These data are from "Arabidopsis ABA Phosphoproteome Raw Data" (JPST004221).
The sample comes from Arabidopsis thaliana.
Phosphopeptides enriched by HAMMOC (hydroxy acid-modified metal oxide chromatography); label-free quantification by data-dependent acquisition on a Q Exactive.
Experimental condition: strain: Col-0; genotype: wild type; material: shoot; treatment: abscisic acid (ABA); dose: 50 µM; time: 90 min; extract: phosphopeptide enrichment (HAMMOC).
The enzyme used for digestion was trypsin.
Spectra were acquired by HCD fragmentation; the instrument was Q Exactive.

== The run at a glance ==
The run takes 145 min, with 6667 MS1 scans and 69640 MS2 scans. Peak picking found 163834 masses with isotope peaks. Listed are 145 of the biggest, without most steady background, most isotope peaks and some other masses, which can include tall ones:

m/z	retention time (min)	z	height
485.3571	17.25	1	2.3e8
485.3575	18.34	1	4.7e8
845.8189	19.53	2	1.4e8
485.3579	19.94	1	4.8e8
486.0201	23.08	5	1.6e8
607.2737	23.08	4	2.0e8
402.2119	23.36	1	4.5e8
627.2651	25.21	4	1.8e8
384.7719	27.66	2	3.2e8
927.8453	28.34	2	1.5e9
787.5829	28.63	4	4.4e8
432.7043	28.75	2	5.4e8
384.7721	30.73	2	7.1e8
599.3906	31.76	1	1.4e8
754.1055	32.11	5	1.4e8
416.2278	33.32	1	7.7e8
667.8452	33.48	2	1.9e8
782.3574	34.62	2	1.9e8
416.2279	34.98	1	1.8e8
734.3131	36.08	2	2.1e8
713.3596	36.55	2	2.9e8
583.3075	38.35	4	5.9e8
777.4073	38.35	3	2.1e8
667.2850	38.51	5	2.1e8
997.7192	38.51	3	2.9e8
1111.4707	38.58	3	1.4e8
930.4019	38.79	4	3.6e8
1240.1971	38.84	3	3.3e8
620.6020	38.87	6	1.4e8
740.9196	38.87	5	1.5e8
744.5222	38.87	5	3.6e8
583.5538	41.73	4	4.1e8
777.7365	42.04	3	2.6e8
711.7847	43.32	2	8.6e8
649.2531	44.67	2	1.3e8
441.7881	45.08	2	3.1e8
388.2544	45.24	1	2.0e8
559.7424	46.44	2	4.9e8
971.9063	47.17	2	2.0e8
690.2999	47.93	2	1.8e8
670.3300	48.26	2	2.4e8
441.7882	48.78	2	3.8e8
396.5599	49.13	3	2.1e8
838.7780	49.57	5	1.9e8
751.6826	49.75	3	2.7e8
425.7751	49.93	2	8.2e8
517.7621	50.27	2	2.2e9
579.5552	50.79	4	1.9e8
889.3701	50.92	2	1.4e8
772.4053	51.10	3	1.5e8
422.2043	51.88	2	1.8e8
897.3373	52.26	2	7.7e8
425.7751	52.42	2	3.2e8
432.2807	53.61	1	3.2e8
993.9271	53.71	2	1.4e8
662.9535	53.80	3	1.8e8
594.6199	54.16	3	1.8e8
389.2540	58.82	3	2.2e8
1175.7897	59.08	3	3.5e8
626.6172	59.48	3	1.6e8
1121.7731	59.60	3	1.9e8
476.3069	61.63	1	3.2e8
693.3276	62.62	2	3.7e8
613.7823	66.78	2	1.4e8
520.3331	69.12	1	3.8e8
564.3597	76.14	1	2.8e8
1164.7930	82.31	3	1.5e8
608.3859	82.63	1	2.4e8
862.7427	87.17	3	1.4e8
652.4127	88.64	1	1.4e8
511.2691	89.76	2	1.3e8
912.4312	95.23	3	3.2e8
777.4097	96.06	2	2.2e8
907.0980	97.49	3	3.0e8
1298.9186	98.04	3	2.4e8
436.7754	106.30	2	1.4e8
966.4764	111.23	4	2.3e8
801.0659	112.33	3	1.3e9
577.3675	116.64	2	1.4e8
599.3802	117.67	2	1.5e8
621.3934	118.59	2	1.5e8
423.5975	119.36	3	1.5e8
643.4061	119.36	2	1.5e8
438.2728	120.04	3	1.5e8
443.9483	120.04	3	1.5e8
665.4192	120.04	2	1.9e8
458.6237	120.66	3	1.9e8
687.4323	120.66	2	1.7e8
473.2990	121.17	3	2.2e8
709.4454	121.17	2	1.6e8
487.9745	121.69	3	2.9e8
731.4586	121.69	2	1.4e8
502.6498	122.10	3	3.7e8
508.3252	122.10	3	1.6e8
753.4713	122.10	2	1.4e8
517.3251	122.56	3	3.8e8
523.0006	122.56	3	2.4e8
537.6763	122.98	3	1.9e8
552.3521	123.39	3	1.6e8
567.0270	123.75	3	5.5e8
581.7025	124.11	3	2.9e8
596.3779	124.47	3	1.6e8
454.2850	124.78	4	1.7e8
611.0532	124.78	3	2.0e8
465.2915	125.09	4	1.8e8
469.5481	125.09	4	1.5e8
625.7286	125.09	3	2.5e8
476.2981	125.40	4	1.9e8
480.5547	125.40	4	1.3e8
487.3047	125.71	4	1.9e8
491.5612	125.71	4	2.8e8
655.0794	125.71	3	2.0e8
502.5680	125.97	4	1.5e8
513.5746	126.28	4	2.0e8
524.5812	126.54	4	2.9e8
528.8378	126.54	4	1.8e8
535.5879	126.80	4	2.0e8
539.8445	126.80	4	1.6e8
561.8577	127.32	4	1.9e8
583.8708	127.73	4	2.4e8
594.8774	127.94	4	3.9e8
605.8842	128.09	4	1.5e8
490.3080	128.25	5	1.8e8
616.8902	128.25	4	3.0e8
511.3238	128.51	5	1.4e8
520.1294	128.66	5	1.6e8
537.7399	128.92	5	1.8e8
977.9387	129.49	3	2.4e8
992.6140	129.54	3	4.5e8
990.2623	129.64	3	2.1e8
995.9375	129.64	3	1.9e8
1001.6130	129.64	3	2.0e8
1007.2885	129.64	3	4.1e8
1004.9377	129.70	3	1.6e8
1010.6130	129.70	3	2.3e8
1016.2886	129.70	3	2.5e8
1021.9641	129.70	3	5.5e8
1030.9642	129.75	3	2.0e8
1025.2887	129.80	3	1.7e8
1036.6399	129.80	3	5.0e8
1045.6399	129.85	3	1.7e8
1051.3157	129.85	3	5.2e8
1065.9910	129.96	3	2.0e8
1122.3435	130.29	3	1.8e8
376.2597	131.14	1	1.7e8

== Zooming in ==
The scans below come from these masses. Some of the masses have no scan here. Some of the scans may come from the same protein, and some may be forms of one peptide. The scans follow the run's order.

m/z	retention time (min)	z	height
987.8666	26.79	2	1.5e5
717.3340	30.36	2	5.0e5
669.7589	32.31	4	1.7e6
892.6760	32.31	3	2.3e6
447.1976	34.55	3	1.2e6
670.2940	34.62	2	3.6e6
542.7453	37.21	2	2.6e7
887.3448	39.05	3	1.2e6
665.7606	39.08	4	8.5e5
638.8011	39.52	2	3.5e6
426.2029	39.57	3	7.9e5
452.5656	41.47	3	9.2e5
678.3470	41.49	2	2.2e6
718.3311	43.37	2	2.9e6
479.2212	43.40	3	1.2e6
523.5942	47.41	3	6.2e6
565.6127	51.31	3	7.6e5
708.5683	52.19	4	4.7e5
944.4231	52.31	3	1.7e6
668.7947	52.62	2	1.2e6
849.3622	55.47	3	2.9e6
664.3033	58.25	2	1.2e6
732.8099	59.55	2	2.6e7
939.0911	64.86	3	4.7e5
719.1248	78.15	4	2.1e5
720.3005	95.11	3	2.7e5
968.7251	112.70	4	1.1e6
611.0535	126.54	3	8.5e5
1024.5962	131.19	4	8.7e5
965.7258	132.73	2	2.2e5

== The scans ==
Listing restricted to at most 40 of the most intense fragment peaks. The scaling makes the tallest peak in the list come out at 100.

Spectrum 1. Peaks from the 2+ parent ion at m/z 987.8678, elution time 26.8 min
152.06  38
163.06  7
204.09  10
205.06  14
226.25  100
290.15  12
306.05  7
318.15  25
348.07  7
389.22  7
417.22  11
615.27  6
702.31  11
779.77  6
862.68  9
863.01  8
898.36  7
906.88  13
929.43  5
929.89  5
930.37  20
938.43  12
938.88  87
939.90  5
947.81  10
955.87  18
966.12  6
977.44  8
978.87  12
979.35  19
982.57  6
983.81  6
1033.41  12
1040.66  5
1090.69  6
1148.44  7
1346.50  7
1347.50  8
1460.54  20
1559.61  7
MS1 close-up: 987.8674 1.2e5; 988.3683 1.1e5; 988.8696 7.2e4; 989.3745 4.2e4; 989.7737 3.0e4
Shortlist:
1. M(+15.99)GLVNES(+79.97)DSEDSSEHDK, probability 99%
Interpreted peaks:
938.88  p-H3PO4 2+
318.15  b3
1460.54  y13-H3PO4
979.35  p-NH3 2+
955.87  p-CH4SO 2+
205.06  b2
978.87  p-H2O 2+
290.15  a3
1033.41  y9
702.31  y6
417.22  b4
1347.50  y12-H3PO4 isotope
1559.61  y14-H3PO4
1346.50  y12-H3PO4
389.22  a4
1148.44  y10
615.27  y5
779.77  y13 2+

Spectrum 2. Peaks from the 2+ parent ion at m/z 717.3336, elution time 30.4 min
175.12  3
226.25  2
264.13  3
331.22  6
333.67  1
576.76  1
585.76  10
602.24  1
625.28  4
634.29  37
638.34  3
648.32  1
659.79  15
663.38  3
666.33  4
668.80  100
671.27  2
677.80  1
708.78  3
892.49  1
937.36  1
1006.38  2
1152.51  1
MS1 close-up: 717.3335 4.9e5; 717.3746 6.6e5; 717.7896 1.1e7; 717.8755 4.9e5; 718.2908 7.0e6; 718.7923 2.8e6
Shortlist: unidentified

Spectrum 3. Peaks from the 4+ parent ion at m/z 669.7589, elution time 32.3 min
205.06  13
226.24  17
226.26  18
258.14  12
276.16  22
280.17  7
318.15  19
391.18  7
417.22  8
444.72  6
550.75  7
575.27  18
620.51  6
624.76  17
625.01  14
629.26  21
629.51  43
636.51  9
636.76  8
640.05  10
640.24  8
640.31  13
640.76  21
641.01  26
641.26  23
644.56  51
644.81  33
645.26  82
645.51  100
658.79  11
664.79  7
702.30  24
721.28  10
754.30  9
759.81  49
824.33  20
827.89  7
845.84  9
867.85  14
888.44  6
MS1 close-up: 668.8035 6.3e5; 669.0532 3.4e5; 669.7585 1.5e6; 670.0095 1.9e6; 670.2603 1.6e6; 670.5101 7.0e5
Against scan 1, the neutral mass is about 701.29 Da heavier. Recurring here: that scan's b2, b3 and b4.
Shortlist:
1. M(+15.99)GLVNES(+79.97)DSEDSSEHDKDVDDEK, probability 95%
Interpreted peaks:
645.51  p-H3PO4 4+ isotope
645.26  p-H3PO4 4+
759.81  y13 2+
702.30  y12 2+
276.16  y2
824.33  y14 2+
318.15  b3
867.85  y15 2+
205.06  b2
258.14  y2-H2O
658.79  y11 2+
417.22  b4
550.75  y9 2+
391.18  y3

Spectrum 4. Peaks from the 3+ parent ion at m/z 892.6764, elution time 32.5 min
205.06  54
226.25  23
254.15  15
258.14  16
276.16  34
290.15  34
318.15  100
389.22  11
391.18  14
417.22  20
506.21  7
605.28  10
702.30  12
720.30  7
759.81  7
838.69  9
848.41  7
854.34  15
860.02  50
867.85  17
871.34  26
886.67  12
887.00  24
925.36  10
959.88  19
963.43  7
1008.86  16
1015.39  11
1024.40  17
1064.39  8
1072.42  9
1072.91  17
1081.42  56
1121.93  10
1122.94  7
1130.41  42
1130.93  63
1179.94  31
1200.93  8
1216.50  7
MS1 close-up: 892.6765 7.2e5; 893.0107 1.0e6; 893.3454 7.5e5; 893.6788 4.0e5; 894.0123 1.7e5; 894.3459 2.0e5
Same neutral mass as scan 3, in a different charge state and at about the same time. Shared peaks include scan 3's b2, b3, b4, y2, y3, y12 2+, y13 2+ and y15 2+.
Shortlist:
1. M(+15.99)GLVNES(+79.97)DSEDSSEHDKDVDDEK, probability 98%
Interpreted peaks:
318.15  b3
1081.42  y19-H3PO4 2+
205.06  b2
860.02  p-H3PO4 3+
1130.41  y19 2+
276.16  y2
290.15  a3
1179.94  y20 2+
871.34  p-CH4SO 3+
887.00  p-NH3 3+
417.22  b4
959.88  y17-H3PO4 2+
867.85  y15 2+
1024.40  y18-H3PO4 2+
258.14  y2-H2O
1008.86  y17 2+
254.15  b3-CH4SO
391.18  y3
702.30  y12 2+
886.67  p-H2O 3+
389.22  a4
605.28  y5
925.36  y16 2+
1064.39  y18-H2O 2+
1200.93  b21 2+
963.43  y8
848.41  y7
759.81  y13 2+
720.30  y6
506.21  y4

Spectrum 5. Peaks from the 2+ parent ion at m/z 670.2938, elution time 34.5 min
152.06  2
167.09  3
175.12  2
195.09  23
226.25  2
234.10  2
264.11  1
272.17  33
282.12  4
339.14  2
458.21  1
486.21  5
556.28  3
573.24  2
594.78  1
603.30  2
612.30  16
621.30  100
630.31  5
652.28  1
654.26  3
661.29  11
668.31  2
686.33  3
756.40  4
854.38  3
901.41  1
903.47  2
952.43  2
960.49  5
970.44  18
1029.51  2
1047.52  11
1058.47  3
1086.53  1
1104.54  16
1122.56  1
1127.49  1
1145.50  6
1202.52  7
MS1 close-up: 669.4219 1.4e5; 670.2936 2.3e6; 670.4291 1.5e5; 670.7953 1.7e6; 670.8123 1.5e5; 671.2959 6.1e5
Shortlist:
1. HGSGFSISQS(+79.97)PR, probability 98%
Interpreted peaks:
621.30  p-H3PO4 2+
272.17  y2
195.09  b2
970.44  b10-H3PO4
1104.54  y11-H3PO4
661.29  p-H2O 2+
1047.52  y10-H3PO4
1202.52  y11
1145.50  y10
960.49  y9-H3PO4
486.21  b5
756.40  y7-H3PO4
282.12  b3
654.26  y5
686.33  b7
167.09  a2
556.28  y5-H3PO4
854.38  y7
1058.47  y9
175.12  y1
903.47  y8-H3PO4
339.14  b4
573.24  b6
668.31  b7-H2O
458.21  a5
264.11  b3-H2O
1127.49  y10-H2O
901.41  b9

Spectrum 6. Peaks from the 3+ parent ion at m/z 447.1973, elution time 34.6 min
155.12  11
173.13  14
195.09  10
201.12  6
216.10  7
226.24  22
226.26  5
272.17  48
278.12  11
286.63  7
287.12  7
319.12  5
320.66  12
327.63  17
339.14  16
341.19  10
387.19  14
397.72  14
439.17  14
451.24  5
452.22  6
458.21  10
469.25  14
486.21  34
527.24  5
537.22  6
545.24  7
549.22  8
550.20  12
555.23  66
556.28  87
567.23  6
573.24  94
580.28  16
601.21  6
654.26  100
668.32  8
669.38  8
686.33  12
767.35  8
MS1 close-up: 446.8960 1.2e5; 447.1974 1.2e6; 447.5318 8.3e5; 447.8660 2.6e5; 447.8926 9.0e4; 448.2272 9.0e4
Same neutral mass as scan 5, at another charge and at about the same time. Shared peaks include scan 5's b2, b4, b5, b6, b7, y2 and y5.
Shortlist:
1. HGSGFSISQS(+79.97)PR, probability 99%
Interpreted peaks:
654.26  y5
573.24  b6
556.28  y5-H3PO4
555.23  b6-H2O
272.17  y2
486.21  b5
327.63  y5 2+
339.14  b4
439.17  y3
469.25  y4-H3PO4
173.13  internal SI-CO
550.20  y4-NH3
686.33  b7
278.12  b6-H2O 2+
195.09  b2
458.21  a5
341.19  y3-H3PO4
668.32  b7-H2O
549.22  y4-H2O
767.35  y6
216.10  internal SQ
545.24  a6
287.12  b6 2+
201.12  internal SI
567.23  y4
319.12  y5-NH3 2+

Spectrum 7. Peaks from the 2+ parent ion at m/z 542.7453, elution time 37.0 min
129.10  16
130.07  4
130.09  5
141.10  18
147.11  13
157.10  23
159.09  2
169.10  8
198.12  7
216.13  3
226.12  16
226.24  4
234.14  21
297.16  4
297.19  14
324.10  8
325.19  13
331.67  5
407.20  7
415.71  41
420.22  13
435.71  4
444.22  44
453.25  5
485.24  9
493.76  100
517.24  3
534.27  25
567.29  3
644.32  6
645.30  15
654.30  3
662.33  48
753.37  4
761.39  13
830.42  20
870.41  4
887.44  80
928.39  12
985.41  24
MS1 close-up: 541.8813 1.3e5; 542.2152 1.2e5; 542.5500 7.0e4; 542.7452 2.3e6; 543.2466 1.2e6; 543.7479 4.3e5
Shortlist:
1. VGS(+79.97)VQNWSK, probability 99%
Interpreted peaks:
493.76  p-H3PO4 2+
887.44  y8-H3PO4
662.33  y5
444.22  y8-H3PO4 2+
415.71  y7-H3PO4 2+
534.27  y4
985.41  y8
157.10  b2
234.14  y2
830.42  y7-H3PO4
129.10  a2
226.12  b3-H3PO4
645.30  y5-NH3
147.11  y1
761.39  y6
420.22  y3
325.19  b4-H3PO4
928.39  y7
324.10  b3
644.32  y5-H2O
453.25  b5-H3PO4
130.09  y1-NH3
331.67  y5 2+
753.37  b7-H3PO4
567.29  b6-H3PO4
216.13  y2-H2O
517.24  y4-NH3
159.09  immonium W

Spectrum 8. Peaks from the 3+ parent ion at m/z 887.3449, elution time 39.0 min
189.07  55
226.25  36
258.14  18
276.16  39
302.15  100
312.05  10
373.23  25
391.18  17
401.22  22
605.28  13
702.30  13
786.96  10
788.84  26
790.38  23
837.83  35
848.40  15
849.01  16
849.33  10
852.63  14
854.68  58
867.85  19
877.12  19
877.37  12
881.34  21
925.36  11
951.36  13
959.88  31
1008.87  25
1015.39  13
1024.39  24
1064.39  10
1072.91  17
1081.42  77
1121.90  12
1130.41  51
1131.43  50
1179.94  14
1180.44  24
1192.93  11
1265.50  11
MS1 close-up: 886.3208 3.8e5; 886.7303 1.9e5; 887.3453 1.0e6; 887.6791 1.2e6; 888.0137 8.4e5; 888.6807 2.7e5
Relative to scan 3, this peptide measures about 15.99 Da lighter. The peaks in common include that scan's y2, y3, y12 2+ and y15 2+. Moved by the same mass: that scan's b2 to 189.07, b3 to 302.15, b4 to 401.22.
Shortlist:
1. MGLVNES(+79.97)DSEDSSEHDKDVDDEK, probability 98%
Interpreted peaks:
302.15  b3
1081.42  y19-H3PO4 2+
854.68  p-H3PO4 3+
189.07  b2
1130.41  y19 2+
276.16  y2
959.88  y17-H3PO4 2+
373.23  a4
1008.87  y17 2+
1180.44  y20 2+ isotope
1024.39  y18-H3PO4 2+
401.22  b4
881.34  p-H2O 3+
867.85  y15 2+
258.14  y2-H2O
391.18  y3
848.40  y7
1179.94  y20 2+
605.28  y5
702.30  y12 2+
1121.90  y19-NH3 2+
1192.93  b21 2+
925.36  y16 2+
786.96  y20 3+

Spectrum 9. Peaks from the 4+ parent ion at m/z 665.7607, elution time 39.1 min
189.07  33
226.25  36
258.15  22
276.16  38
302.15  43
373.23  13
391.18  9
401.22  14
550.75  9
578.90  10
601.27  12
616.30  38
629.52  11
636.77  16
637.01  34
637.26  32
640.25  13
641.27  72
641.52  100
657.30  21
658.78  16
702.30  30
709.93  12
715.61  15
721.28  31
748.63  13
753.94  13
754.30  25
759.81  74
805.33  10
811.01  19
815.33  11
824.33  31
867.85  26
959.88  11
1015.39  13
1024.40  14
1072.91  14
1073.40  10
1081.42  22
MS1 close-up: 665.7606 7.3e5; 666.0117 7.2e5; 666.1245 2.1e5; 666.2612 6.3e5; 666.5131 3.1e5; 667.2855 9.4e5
Same neutral mass as scan 8, at another charge and at about the same time. Recurring here: scan 8's b2, b3, b4, y2, y3, y12 2+ and y15 2+.
Shortlist:
1. MGLVNES(+79.97)DSEDSSEHDKDVDDEK, probability 95%
Interpreted peaks:
641.52  p-H3PO4 4+ isotope
759.81  y13 2+
641.27  p-H3PO4 4+
302.15  b3
276.16  y2
189.07  b2
824.33  y14 2+
702.30  y12 2+
867.85  y15 2+
258.15  y2-H2O
1081.42  y19-H3PO4 2+
658.78  y11 2+
1024.40  y18-H3PO4 2+
401.22  b4
753.94  y19 3+
373.23  a4
815.33  y14-H2O 2+
959.88  y17-H3PO4 2+
578.90  y15 3+
391.18  y3
550.75  y9 2+

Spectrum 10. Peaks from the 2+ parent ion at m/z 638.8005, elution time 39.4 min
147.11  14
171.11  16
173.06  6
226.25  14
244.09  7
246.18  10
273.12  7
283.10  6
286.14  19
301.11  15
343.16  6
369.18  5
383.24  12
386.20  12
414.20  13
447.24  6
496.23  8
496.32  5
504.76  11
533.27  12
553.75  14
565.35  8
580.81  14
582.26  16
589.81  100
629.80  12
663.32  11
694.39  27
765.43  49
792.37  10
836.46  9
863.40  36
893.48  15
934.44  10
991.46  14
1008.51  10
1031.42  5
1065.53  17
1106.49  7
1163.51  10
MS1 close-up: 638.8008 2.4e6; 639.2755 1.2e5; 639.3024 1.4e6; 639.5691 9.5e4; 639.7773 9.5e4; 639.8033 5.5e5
Shortlist:
1. LGDGAAES(+79.97)LHVK, probability 99%
Interpreted peaks:
589.81  p-H3PO4 2+
765.43  y7-H3PO4
863.40  y7
694.39  y6-H3PO4
286.14  b3
1065.53  y11-H3PO4
171.11  b2
582.26  y11 2+
893.48  y9-H3PO4
301.11  internal GDGA
147.11  y1
991.46  y9
553.75  y10 2+
414.20  b5
386.20  a5
533.27  y11-H3PO4 2+
629.80  p-H2O 2+
383.24  y3
504.76  y10-H3PO4 2+
663.32  y5
934.44  y8
1008.51  y10-H3PO4
246.18  y2
1163.51  y11
792.37  y6
836.46  y8-H3PO4
496.23  y9 2+
565.35  y5-H3PO4
1106.49  y10
244.09  internal DGA
447.24  y9-H3PO4 2+
173.06  internal GD
343.16  b4
496.32  y4
1031.42  b10

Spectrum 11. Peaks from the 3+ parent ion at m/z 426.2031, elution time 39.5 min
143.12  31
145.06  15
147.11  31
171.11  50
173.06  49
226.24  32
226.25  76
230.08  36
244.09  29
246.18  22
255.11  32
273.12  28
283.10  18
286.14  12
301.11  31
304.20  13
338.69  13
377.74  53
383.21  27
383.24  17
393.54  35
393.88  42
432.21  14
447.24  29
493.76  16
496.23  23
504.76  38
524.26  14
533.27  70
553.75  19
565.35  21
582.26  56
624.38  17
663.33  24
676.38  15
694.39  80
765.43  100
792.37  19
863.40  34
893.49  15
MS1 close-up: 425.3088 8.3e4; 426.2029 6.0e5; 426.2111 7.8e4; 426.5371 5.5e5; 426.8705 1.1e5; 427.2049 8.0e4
The same neutral mass as scan 10, at another charge and at about the same time. Recurring here: that scan's y2, y3, y5, y6, y7, y9 2+, y10 2+ and y11 2+.
Shortlist:
1. LGDGAAES(+79.97)LHVK, probability 99%
Interpreted peaks:
765.43  y7-H3PO4
694.39  y6-H3PO4
533.27  y11-H3PO4 2+
582.26  y11 2+
171.11  b2
173.06  internal GD
393.88  p-H3PO4 3+ isotope
504.76  y10-H3PO4 2+
230.08  internal GDG
393.54  p-H3PO4 3+
863.40  y7
147.11  y1
143.12  a2
301.11  internal GDGA
447.24  y9-H3PO4 2+
244.09  internal DGA
383.21  y7-H3PO4 2+
663.33  y5
496.23  y9 2+
246.18  y2
565.35  y5-H3PO4
553.75  y10 2+
792.37  y6
383.24  y3
145.06  internal GD-CO
893.49  y9-H3PO4
432.21  y7 2+
286.14  b3

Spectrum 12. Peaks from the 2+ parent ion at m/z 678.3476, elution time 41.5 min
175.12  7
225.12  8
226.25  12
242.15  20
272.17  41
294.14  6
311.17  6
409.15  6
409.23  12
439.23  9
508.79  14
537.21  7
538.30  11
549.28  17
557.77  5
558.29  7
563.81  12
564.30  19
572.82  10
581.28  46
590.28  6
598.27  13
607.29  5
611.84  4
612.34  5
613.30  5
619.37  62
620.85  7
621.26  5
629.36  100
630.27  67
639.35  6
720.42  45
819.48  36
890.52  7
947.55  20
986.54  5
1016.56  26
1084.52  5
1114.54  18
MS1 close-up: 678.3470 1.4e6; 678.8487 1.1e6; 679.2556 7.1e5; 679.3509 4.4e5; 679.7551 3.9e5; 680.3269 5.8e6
Shortlist:
1. IQS(+79.97)GAVTPLHPR, probability 99%
Interpreted peaks:
629.36  p-H3PO4 2+
619.37  y5
720.42  y6
272.17  y2
819.48  y7
1016.56  y10-H3PO4
947.55  y9
242.15  b2
1114.54  y10
508.79  y10-H3PO4 2+
409.23  y3
538.30  b6-H3PO4
572.82  y11-H3PO4 2+
439.23  b5-H3PO4
225.12  b2-NH3
890.52  y8
175.12  y1
537.21  b5
639.35  b7-H3PO4
409.15  b3
311.17  b3-H3PO4
1084.52  b10
557.77  y10 2+
986.54  b10-H3PO4

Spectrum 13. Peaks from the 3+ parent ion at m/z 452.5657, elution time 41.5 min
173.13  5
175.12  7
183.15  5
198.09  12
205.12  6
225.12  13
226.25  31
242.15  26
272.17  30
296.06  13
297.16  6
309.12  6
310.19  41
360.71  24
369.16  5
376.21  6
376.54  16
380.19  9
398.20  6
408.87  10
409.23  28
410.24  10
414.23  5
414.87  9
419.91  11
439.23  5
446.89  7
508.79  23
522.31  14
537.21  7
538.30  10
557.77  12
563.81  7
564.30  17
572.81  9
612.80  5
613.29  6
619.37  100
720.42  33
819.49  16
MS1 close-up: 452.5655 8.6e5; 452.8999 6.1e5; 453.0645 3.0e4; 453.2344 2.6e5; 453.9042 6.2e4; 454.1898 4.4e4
Same neutral mass as scan 12, in a different charge state and at about the same time. Recurring here: that scan's b5, y1, y2, y3, y5, y6, y7 and y10 2+.
Shortlist:
1. IQS(+79.97)GAVTPLHPR, probability 99%
Interpreted peaks:
619.37  y5
310.19  y5 2+
720.42  y6
272.17  y2
409.23  y3
242.15  b2
360.71  y6 2+
508.79  y10-H3PO4 2+
819.49  y7
522.31  y4
225.12  b2-NH3
296.06  internal QS(+79.97)
557.77  y10 2+
419.91  p-H3PO4 3+
538.30  b6-H3PO4
410.24  y7 2+
414.87  y11 3+
572.81  y11-H3PO4 2+
537.21  b5
446.89  p-NH3 3+
175.12  y1
613.29  y11-NH3 2+
205.12  y3 2+
439.23  b5-H3PO4
612.80  y11-H2O 2+

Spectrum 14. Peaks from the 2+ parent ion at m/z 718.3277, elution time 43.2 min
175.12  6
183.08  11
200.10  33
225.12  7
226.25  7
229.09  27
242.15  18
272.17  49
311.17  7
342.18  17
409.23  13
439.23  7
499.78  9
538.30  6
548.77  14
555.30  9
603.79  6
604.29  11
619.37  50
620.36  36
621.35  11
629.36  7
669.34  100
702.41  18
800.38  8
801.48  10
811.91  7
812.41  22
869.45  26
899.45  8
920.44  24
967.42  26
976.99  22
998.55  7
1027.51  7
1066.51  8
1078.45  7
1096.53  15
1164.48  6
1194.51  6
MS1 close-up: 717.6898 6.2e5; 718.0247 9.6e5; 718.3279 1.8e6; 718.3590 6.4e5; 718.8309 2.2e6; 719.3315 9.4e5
Compared with scan 12, this peptide measures about 79.96 Da heavier. The peaks in common include scan 12's b2, y1, y2, y3 and y5. Shifted by that mass: scan 12's b10 to 1164.48, y6 to 800.38, y7 to 899.45, y9 to 1027.51, y10 to 1194.51.
Shortlist:
1. IQS(+79.97)GAVT(+79.97)PLHPR, probability 99%
Interpreted peaks:
669.34  p-H3PO4 2+
619.37  y5
272.17  y2
702.41  y6-H3PO4
242.15  b2
1096.53  y10-H3PO4
548.77  y10-H3PO4 2+
409.23  y3
801.48  y7-H3PO4
1066.51  b10-H3PO4
800.38  y6
899.45  y7
1027.51  y9
311.17  b3-H3PO4
439.23  b5-H3PO4
225.12  b2-NH3
538.30  b6-H3PO4
1164.48  b10
1194.51  y10
175.12  y1

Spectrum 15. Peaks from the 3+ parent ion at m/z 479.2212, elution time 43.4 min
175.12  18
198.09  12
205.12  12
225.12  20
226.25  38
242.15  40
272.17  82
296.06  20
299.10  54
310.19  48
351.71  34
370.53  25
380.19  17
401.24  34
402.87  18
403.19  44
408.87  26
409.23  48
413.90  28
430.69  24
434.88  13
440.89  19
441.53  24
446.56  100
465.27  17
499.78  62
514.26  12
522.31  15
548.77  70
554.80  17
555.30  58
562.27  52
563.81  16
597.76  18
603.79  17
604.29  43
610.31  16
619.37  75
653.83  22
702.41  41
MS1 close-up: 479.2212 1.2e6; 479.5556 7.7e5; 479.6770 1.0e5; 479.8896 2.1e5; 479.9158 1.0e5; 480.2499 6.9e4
Same neutral mass as scan 14, at another charge and at about the same time. The peaks in common include scan 14's b2, y1, y2, y3 and y5.
Shortlist:
1. IQS(+79.97)GAVT(+79.97)PLHPR, probability 99%
Interpreted peaks:
446.56  p-H3PO4 3+
272.17  y2
619.37  y5
548.77  y10-H3PO4 2+
409.23  y3
310.19  y5 2+
702.41  y6-H3PO4
242.15  b2
401.24  y7-H3PO4 2+
351.71  y6-H3PO4 2+
441.53  y11 3+
225.12  b2-NH3
296.06  internal QS(+79.97)
175.12  y1
597.76  y10 2+
465.27  y9-H3PO4 2+
522.31  y4
205.12  y3 2+
514.26  y9 2+

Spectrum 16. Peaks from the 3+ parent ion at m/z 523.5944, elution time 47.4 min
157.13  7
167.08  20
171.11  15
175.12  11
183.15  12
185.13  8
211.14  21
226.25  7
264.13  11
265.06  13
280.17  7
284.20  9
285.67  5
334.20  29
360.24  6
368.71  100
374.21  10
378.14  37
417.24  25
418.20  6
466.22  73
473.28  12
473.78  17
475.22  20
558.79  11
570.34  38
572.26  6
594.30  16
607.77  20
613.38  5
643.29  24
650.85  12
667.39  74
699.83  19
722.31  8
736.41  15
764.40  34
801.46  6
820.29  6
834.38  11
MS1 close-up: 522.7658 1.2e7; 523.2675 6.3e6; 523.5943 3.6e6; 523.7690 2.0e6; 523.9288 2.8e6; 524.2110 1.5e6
Shortlist:
1. GILAADESTGT(+79.97)IGKR, probability 50%
2. GILAADES(+79.97)TGTIGKR, probability 30%
3. GILAADEST(+79.97)GTIGKR, probability 15%
Interpreted peaks under the best match:
643.29  y12 2+
607.77  y11 2+
699.83  y13 2+
594.30  y12-H3PO4 2+
171.11  b2
650.85  y13-H3PO4 2+
175.12  y1
558.79  y11-H3PO4 2+
284.20  b3
801.46  y8-H3PO4
572.26  y10 2+
360.24  y3
613.38  y6-H3PO4

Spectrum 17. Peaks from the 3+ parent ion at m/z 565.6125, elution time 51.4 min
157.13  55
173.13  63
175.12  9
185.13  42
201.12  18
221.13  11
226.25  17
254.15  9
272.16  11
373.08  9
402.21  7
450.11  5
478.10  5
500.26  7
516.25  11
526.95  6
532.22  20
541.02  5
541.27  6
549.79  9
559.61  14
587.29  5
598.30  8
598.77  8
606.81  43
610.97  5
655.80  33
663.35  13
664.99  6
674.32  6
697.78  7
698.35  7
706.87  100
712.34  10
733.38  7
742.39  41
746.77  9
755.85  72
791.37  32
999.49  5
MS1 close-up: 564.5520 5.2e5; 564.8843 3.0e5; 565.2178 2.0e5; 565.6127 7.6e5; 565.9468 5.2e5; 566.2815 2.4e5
Shortlist:
1. LASINVENVET(+79.97)NRR, probability 99%
Interpreted peaks:
706.87  y12-H3PO4 2+
755.85  y12 2+
173.13  internal SI-CO
157.13  a2
606.81  y10-H3PO4 2+
185.13  b2
742.39  y13-H3PO4 2+
655.80  y10 2+
791.37  y13 2+
201.12  internal SI
559.61  p-H2O 3+
663.35  y11-H3PO4 2+
272.16  b3
712.34  y11 2+
549.79  y9-H3PO4 2+
175.12  y1
254.15  b3-H2O
598.77  y9 2+
500.26  y8-H3PO4 2+
999.49  y8-H3PO4

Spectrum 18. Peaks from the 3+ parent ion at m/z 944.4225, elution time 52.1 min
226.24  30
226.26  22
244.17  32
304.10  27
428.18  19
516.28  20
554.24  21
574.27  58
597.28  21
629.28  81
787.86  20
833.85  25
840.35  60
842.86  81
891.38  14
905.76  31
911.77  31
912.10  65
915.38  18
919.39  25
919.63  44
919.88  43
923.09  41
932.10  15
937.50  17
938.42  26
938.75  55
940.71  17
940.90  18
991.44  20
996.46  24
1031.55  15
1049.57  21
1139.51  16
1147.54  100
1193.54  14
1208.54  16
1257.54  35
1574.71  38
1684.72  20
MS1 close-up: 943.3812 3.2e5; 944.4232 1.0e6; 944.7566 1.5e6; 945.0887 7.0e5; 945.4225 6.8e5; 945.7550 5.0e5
Shortlist:
1. (+42.01)-M(+15.99)NLHGVSGHHEPNSEPPIPTGSSS(+79.97)PK, probability 55%
2. (+42.01)-M(+15.99)NLHGVSGHHEPNSEPPIPTGSS(+79.97)SPK, probability 15%
3. (+42.01)-M(+15.99)NLHGVSGHHEPNSEPPIPTGS(+79.97)SSPK, probability 15%
Interpreted peaks under the best match:
1147.54  y11
629.28  b11 2+
842.86  b15 2+
912.10  p-H3PO4 3+ isotope
840.35  y8
574.27  y11 2+
938.75  p-NH3 3+
923.09  p-CH4SO 3+
1574.71  y15
1257.54  b11
244.17  y2
911.77  p-H3PO4 3+
304.10  b2
938.42  p-H2O 3+
833.85  b15-H2O 2+
996.46  b18 2+
1049.57  y11-H3PO4
554.24  b4
991.44  b9
787.86  y15 2+
1684.72  b15
428.18  internal EPNS
1139.51  y22 2+
1193.54  b11-CH4SO
891.38  b16 2+

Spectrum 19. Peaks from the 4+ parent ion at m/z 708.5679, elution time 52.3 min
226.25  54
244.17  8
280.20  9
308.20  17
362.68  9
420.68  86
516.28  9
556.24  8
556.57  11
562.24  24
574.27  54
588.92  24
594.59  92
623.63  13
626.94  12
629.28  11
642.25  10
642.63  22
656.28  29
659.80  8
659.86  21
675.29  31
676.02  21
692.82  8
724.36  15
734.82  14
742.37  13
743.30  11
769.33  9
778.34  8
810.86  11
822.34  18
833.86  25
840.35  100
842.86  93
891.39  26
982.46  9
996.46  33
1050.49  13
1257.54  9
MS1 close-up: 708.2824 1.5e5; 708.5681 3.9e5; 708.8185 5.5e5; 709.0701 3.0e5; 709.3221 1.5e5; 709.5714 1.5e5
Shortlist:
1. (+42.01)-M(+15.99)NLHGVSGHHEPNSEPPIPTGSSS(+79.97)PK, probability 60%
2. (+42.01)-M(+15.99)NLHGVSGHHEPNSEPPIPTGSS(+79.97)SPK, probability 15%
3. (+42.01)-M(+15.99)NLHGVSGHHEPNSEPPIPTGS(+79.97)SSPK, probability 10%
Interpreted peaks under the best match:
840.35  y8
842.86  b15 2+
594.59  b16 3+
420.68  y8 2+
574.27  y11 2+
996.46  b18 2+
891.39  b16 2+
833.86  b15-H2O 2+
562.24  b15 3+
822.34  y8-H2O
308.20  internal PPI
734.82  b13 2+
1050.49  y10
742.37  y8-H3PO4
626.94  b17 3+
743.30  y7
629.28  b11 2+
642.25  y6
769.33  b14-H2O 2+
1257.54  b11
244.17  y2
778.34  b14 2+
556.24  b10-NH3 2+

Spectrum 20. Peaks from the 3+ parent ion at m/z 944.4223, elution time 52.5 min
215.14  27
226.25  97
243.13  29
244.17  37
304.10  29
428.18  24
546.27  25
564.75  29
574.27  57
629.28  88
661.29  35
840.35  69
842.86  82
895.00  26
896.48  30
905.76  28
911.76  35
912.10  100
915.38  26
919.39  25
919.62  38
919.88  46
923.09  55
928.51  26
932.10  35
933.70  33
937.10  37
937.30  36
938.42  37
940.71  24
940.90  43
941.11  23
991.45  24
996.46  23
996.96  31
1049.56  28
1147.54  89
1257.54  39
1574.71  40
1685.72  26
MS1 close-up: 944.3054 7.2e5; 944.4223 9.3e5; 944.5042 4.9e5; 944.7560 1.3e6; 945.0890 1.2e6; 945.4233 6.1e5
Shortlist:
1. (+42.01)-M(+15.99)NLHGVSGHHEPNSEPPIPTGSSS(+79.97)PK, probability 65%
2. (+42.01)-M(+15.99)NLHGVSGHHEPNSEPPIPTGSS(+79.97)SPK, probability 10%
3. (+42.01)-M(+15.99)NLHGVSGHHEPNSEPPIPTGS(+79.97)SSPK, probability 10%
Interpreted peaks under the best match:
912.10  p-H3PO4 3+ isotope
1147.54  y11
629.28  b11 2+
842.86  b15 2+
840.35  y8
574.27  y11 2+
923.09  p-CH4SO 3+
1574.71  y15
1257.54  b11
938.42  p-H2O 3+
244.17  y2
911.76  p-H3PO4 3+
996.96  b18 2+ isotope
564.75  b10 2+
304.10  b2
1049.56  y11-H3PO4
991.45  b9
996.46  b18 2+

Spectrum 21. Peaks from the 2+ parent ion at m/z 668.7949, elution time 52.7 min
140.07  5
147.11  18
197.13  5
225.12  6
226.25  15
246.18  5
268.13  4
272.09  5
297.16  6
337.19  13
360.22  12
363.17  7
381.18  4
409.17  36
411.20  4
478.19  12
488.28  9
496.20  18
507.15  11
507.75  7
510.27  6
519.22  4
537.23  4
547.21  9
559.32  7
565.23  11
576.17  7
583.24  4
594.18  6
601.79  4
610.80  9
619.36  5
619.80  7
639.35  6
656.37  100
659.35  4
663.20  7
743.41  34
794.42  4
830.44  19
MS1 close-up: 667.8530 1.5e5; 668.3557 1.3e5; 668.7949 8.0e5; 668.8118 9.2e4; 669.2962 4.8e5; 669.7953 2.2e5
Shortlist:
1. (-17.03)-QLS(+79.97)DSSPAQNVK, probability 99%
Interpreted peaks:
656.37  y6
409.17  b4-H3PO4
743.41  y7
830.44  y8
147.11  y1
496.20  b5-H3PO4
360.22  y3
507.15  b4
488.28  y4
619.80  p-H3PO4 2+
559.32  y5
663.20  b6-H2O
576.17  b5-H2O
507.75  y10-H3PO4 2+
225.12  b2
297.16  internal PAQ
639.35  y6-NH3
594.18  b5
510.27  internal PAQNV
246.18  y2
197.13  a2
583.24  b6-H3PO4
411.20  internal PAQN

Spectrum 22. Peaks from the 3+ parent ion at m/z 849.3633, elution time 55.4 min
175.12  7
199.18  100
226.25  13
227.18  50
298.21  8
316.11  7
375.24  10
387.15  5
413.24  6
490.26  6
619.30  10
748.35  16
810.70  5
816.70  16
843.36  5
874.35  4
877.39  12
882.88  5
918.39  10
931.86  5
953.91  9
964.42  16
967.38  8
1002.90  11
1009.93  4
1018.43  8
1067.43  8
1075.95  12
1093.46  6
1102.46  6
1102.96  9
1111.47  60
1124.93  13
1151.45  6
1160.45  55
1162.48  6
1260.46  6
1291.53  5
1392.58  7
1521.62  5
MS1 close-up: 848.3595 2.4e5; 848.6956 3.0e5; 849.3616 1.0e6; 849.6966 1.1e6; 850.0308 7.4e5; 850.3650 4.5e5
Shortlist:
1. LIADEAADKETES(+79.97)ESEEEDSLR, probability 98%
Interpreted peaks:
199.18  a2
1111.47  y20-H3PO4 2+
1160.45  y20 2+
227.18  b2
816.70  p-H3PO4 3+
964.42  y8
748.35  y6
1124.93  y19 2+
1075.95  y19-H3PO4 2+
877.39  y7
1002.90  y17 2+
918.39  y16-H3PO4 2+
619.30  y5
375.24  y3
953.91  y17-H3PO4 2+
967.38  y16 2+
1067.43  y18 2+
298.21  b3
1018.43  y18-H3PO4 2+
175.12  y1
1392.58  y12-H3PO4
316.11  internal ADE
490.26  y4
1093.46  y9
1151.45  y20-H2O 2+
1162.48  y10-H3PO4
413.24  b4
1260.46  y10
843.36  p-H2O 3+
387.15  internal ADEA
882.88  y15-H3PO4 2+
1521.62  y13-H3PO4
931.86  y15 2+
1291.53  y11-H3PO4
874.35  y14 2+

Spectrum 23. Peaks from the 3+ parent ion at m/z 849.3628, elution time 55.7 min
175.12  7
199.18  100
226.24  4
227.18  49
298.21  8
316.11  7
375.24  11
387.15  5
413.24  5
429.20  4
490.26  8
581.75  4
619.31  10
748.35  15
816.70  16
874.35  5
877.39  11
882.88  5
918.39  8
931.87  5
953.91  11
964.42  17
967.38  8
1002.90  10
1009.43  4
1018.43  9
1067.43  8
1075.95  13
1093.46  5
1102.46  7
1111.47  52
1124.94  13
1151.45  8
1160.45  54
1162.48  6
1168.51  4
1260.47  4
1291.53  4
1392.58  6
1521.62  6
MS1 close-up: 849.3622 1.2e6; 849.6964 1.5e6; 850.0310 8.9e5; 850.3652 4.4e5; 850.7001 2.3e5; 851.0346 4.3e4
Same precursor as scan 22 and at about the same time. Recurring here: scan 22's y10, y14 2+, y15 2+, y16 2+, y17 2+, y18 2+, y19 2+ and y20 2+.
Shortlist:
1. LIADEAADKETES(+79.97)ESEEEDSLR, probability 98%
Interpreted peaks:
199.18  a2
1160.45  y20 2+
1111.47  y20-H3PO4 2+
227.18  b2
964.42  y8
816.70  p-H3PO4 3+
748.35  y6
1124.94  y19 2+
1075.95  y19-H3PO4 2+
953.91  y17-H3PO4 2+
877.39  y7
375.24  y3
619.31  y5
1002.90  y17 2+
1018.43  y18-H3PO4 2+
918.39  y16-H3PO4 2+
298.21  b3
1067.43  y18 2+
967.38  y16 2+
490.26  y4
1151.45  y20-H2O 2+
316.11  internal ADE
175.12  y1
1162.48  y10-H3PO4
1392.58  y12-H3PO4
1521.62  y13-H3PO4
413.24  b4
387.15  internal ADEA
882.88  y15-H3PO4 2+
931.87  y15 2+
1093.46  y9
874.35  y14 2+
1260.47  y10
581.75  y10-H3PO4 2+
1291.53  y11-H3PO4
429.20  internal IADE

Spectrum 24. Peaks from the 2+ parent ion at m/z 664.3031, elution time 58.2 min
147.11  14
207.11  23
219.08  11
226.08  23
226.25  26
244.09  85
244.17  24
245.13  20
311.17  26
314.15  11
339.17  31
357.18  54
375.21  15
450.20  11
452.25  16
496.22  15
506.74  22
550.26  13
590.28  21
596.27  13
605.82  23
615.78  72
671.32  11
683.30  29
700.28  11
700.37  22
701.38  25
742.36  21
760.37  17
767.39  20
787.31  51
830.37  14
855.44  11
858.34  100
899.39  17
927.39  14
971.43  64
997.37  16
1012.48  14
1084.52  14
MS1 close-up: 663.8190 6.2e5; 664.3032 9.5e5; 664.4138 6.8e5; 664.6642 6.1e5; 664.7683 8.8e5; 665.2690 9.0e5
Shortlist:
1. ENIIASASS(+79.97)PMK, probability 80%
2. ENIIASAS(+79.97)SPMK, probability 15%
Interpreted peaks under the best match:
858.34  y8
244.09  b2
971.43  y9
357.18  b3
787.31  y7
339.17  b3-H2O
226.08  b2-H2O
760.37  y8-H3PO4
452.25  b4-H2O
375.21  y3
147.11  y1
1084.52  y10
700.28  y6

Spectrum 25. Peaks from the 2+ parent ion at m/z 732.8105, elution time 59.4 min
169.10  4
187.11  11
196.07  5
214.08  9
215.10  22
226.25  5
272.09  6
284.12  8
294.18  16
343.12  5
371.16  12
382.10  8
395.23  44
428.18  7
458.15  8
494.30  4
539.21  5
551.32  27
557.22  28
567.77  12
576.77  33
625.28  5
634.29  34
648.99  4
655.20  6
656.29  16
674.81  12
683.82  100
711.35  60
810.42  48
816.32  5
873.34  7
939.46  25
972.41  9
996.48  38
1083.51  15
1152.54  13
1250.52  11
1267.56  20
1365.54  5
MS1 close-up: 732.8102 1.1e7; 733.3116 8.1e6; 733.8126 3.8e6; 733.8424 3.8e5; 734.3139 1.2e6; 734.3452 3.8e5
Shortlist:
1. VDS(+79.97)SGEVC(+57.02)GVTFK, probability 99%
Interpreted peaks:
683.82  p-H3PO4 2+
711.35  y6
810.42  y7
395.23  y3
996.48  y9
634.29  y12-H3PO4 2+
576.77  y11-H3PO4 2+
557.22  b6-H3PO4
551.32  y5
939.46  y8
215.10  b2
1267.56  y12-H3PO4
294.18  y2
656.29  b7-H3PO4
1083.51  y10
1152.54  y11-H3PO4
371.16  b4-H3PO4
187.11  a2
1250.52  y11
972.41  b10-H3PO4
382.10  b3
284.12  b3-H3PO4
428.18  b5-H3PO4
873.34  b9-H3PO4
655.20  b6
816.32  b8-H3PO4
1365.54  y12
494.30  y4

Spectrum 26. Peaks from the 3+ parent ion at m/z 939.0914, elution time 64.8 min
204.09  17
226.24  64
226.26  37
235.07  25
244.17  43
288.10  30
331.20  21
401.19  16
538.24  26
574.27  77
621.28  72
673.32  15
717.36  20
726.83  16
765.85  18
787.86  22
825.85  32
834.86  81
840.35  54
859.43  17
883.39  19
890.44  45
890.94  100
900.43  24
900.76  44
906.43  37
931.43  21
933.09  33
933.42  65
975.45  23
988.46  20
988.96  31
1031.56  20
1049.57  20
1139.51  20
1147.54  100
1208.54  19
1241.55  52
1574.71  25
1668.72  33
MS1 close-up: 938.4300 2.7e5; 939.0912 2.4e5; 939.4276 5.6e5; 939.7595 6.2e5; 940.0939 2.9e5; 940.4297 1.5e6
Shortlist:
1. (+42.01)-MNLHGVSGHHEPNSEPPIPTGSS(+79.97)SPK, probability 40%
2. (+42.01)-MNLHGVSGHHEPNSEPPIPTGS(+79.97)SSPK, probability 30%
3. (+42.01)-MNLHGVSGHHEPNSEPPIPTGSSS(+79.97)PK, probability 10%
4. (+42.01)-MNLHGVSGHHEPNSEPPIPT(+79.97)GSSSPK, probability 10%
Interpreted peaks under the best match:
1147.54  y11
834.86  b15 2+
574.27  y11 2+
621.28  b11 2+
933.42  p-NH3 3+
840.35  y8
1241.55  b11
244.17  y2
906.43  p-H3PO4 3+
1668.72  b15
933.09  p-H2O 3+
825.85  b15-H2O 2+
988.96  b18 2+ isotope
288.10  b2
538.24  b4
1574.71  y15
975.45  b9
787.86  y15 2+
331.20  y3
1139.51  y22 2+
988.46  b18 2+
1049.57  y11-H3PO4
883.39  b16 2+
726.83  b13 2+
401.19  b3

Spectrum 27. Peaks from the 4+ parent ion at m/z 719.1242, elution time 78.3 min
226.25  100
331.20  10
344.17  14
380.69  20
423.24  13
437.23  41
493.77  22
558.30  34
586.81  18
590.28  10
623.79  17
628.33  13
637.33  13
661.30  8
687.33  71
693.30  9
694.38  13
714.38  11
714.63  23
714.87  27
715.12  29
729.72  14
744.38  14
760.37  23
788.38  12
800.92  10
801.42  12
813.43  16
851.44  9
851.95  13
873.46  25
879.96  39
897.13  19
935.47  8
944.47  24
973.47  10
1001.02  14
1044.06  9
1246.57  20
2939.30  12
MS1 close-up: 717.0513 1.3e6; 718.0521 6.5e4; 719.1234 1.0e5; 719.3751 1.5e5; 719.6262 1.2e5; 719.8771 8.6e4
Shortlist:
1. ALSDHHVLLEGTLLKPN(+0.98)M(+15.99)VTPGSDSPK, probability 95%
Interpreted peaks:
687.33  y7
437.23  b8 2+
879.96  y17 2+
558.30  b10 2+
715.12  p-NH3 4+ isotope
714.87  p-NH3 4+
873.46  b8
944.47  y18 2+
714.63  p-H2O 4+
760.37  b7
493.77  b9 2+
380.69  b7 2+
1246.57  y12
897.13  y25 3+
586.81  b11 2+
623.79  y12 2+
344.17  y7 2+
1001.02  y19 2+
729.72  b20 3+
744.38  y14 2+
628.33  b12-H2O 2+
637.33  b12 2+
851.95  y16 2+ isotope
788.38  y8
801.42  y15 2+ isotope
800.92  y15 2+
331.20  y3
590.28  y6
851.44  y16 2+
661.30  b6
935.47  y18-H2O 2+

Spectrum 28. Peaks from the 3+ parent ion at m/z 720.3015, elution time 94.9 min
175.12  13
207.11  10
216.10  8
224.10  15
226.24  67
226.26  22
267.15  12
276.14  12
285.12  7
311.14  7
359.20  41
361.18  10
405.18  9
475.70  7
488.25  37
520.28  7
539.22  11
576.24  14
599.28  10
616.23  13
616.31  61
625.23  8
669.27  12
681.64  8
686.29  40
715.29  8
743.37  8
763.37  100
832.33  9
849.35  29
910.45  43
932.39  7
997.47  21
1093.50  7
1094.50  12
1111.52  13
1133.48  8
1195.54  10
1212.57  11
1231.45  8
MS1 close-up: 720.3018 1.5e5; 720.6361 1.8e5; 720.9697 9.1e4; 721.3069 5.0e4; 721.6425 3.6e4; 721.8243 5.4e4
Shortlist:
1. S(+79.97)PGSGGNFYTNSFFQEPSR, probability 85%
2. SPGS(+79.97)GGNFYTNSFFQEPSR, probability 10%
Interpreted peaks under the best match:
763.37  y6
616.31  y5
910.45  y7
359.20  y3
686.29  b8-H3PO4
488.25  y4
849.35  b9-H3PO4
997.47  y8
224.10  b3-H3PO4
175.12  y1
1111.52  y9
276.14  internal FQ
1094.50  y9-NH3
1212.57  y10
539.22  b7-H3PO4
599.28  y5-NH3
1195.54  y10-NH3
405.18  internal FQE
216.10  internal TN
1231.45  b12-H2O
311.14  b4-H3PO4
1093.50  y9-H2O

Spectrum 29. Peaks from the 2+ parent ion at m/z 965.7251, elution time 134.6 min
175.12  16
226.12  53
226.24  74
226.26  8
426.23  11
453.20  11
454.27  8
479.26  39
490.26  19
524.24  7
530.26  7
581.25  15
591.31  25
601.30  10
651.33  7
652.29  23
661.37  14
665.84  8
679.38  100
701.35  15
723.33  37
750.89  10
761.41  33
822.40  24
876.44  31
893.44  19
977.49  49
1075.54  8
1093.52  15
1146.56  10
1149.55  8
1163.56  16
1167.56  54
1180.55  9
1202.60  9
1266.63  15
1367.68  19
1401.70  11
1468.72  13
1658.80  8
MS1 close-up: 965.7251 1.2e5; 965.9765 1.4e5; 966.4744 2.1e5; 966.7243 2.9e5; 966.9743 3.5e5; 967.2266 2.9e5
Shortlist: none found

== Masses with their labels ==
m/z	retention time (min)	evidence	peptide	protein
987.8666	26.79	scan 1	M(+15.99)GLVNES(+79.97)DSEDSSEHDK	hypothetical protein (A0A7G2EZJ7)
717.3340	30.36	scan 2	unlabelled	-
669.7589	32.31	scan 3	M(+15.99)GLVNES(+79.97)DSEDSSEHDKDVDDEK	hypothetical protein (A0A7G2EZJ7)
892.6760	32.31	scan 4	M(+15.99)GLVNES(+79.97)DSEDSSEHDKDVDDEK	hypothetical protein (A0A7G2EZJ7)
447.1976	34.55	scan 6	HGSGFSISQS(+79.97)PR	YDA
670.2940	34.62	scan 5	HGSGFSISQS(+79.97)PR	YDA
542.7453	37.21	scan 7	VGS(+79.97)VQNWSK	Aluminum induced protein with YGL and LRDR motifs (Q9LIL3)
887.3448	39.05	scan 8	MGLVNES(+79.97)DSEDSSEHDKDVDDEK	hypothetical protein (A0A7G2EZJ7)
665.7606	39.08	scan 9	MGLVNES(+79.97)DSEDSSEHDKDVDDEK	hypothetical protein (A0A7G2EZJ7)
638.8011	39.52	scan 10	LGDGAAES(+79.97)LHVK	FBA8
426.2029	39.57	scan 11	LGDGAAES(+79.97)LHVK	FBA8
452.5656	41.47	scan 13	IQS(+79.97)GAVTPLHPR	YDA
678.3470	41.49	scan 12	IQS(+79.97)GAVTPLHPR	YDA
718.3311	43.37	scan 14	IQS(+79.97)GAVT(+79.97)PLHPR	YDA
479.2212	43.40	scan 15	IQS(+79.97)GAVT(+79.97)PLHPR	YDA
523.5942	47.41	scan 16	GILAADESTGT(+79.97)IGKR (site uncertain)	FBA8 (or a close relative)
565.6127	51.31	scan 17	LASINVENVET(+79.97)NRR	FBA8
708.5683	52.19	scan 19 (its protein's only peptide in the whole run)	(+42.01)-M(+15.99)NLHGVSGHHEPNSEPPIPTGSSS(+79.97)PK (site uncertain)	peroxidase (A0A7G2EJ28) (rests on one peptide)
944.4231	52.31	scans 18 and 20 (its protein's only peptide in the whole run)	(+42.01)-M(+15.99)NLHGVSGHHEPNSEPPIPTGSSS(+79.97)PK (site uncertain)	peroxidase (A0A7G2EJ28) (rests on one peptide)
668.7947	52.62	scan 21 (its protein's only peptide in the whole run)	(-17.03)-QLS(+79.97)DSSPAQNVK	GTS1 (rests on one peptide)
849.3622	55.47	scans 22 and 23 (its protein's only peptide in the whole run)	LIADEAADKETES(+79.97)ESEEEDSLR	At2g19490 (rests on one peptide)
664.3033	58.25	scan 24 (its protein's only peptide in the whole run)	ENIIASASS(+79.97)PMK (site uncertain)	UBA2 (rests on one peptide)
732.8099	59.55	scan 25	VDS(+79.97)SGEVC(+57.02)GVTFK	Aluminum induced protein with YGL and LRDR motifs (Q9LIL3)
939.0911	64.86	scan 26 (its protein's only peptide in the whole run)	(+42.01)-MNLHGVSGHHEPNSEPPIPTGSS(+79.97)SPK (site uncertain)	peroxidase (A0A7G2EJ28) (rests on one peptide)
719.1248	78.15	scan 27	ALSDHHVLLEGTLLKPN(+0.98)M(+15.99)VTPGSDSPK	FBA8
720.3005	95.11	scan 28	S(+79.97)PGSGGNFYTNSFFQEPSR (site uncertain)	YDA
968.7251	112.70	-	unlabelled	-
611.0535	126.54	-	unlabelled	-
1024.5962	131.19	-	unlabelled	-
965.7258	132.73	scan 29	unlabelled	-

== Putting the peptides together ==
- Scans 1, 3, 4, 8 and 9: 2 peptides of hypothetical protein (AT9943_LOCUS15222, A0A7G2EZJ7). These scans cover residues 332-354 of its 358 residues.
- Scans 5, 6, 12, 13, 14, 15 and 28: 3 peptides of Mitogen-activated protein kinase kinase kinase YODA (YDA, Q9CAD5). These scans cover residues 324-335, 711-722 and 794-812 of its 883 residues.
- Scans 7 and 25: 2 peptides of Aluminum induced protein with YGL and LRDR motifs (At3g22850, Q9LIL3). These scans cover residues 213-225 and 238-246 of its 248 residues.
- Scans 10, 11, 16, 17 and 27: 4 peptides of Fructose-bisphosphate aldolase 8, cytosolic (FBA8, Q9LF98). These scans cover residues 25-53, 211-237 and 343-354 of its 358 residues. 1 of the peptides could also come from a close relative.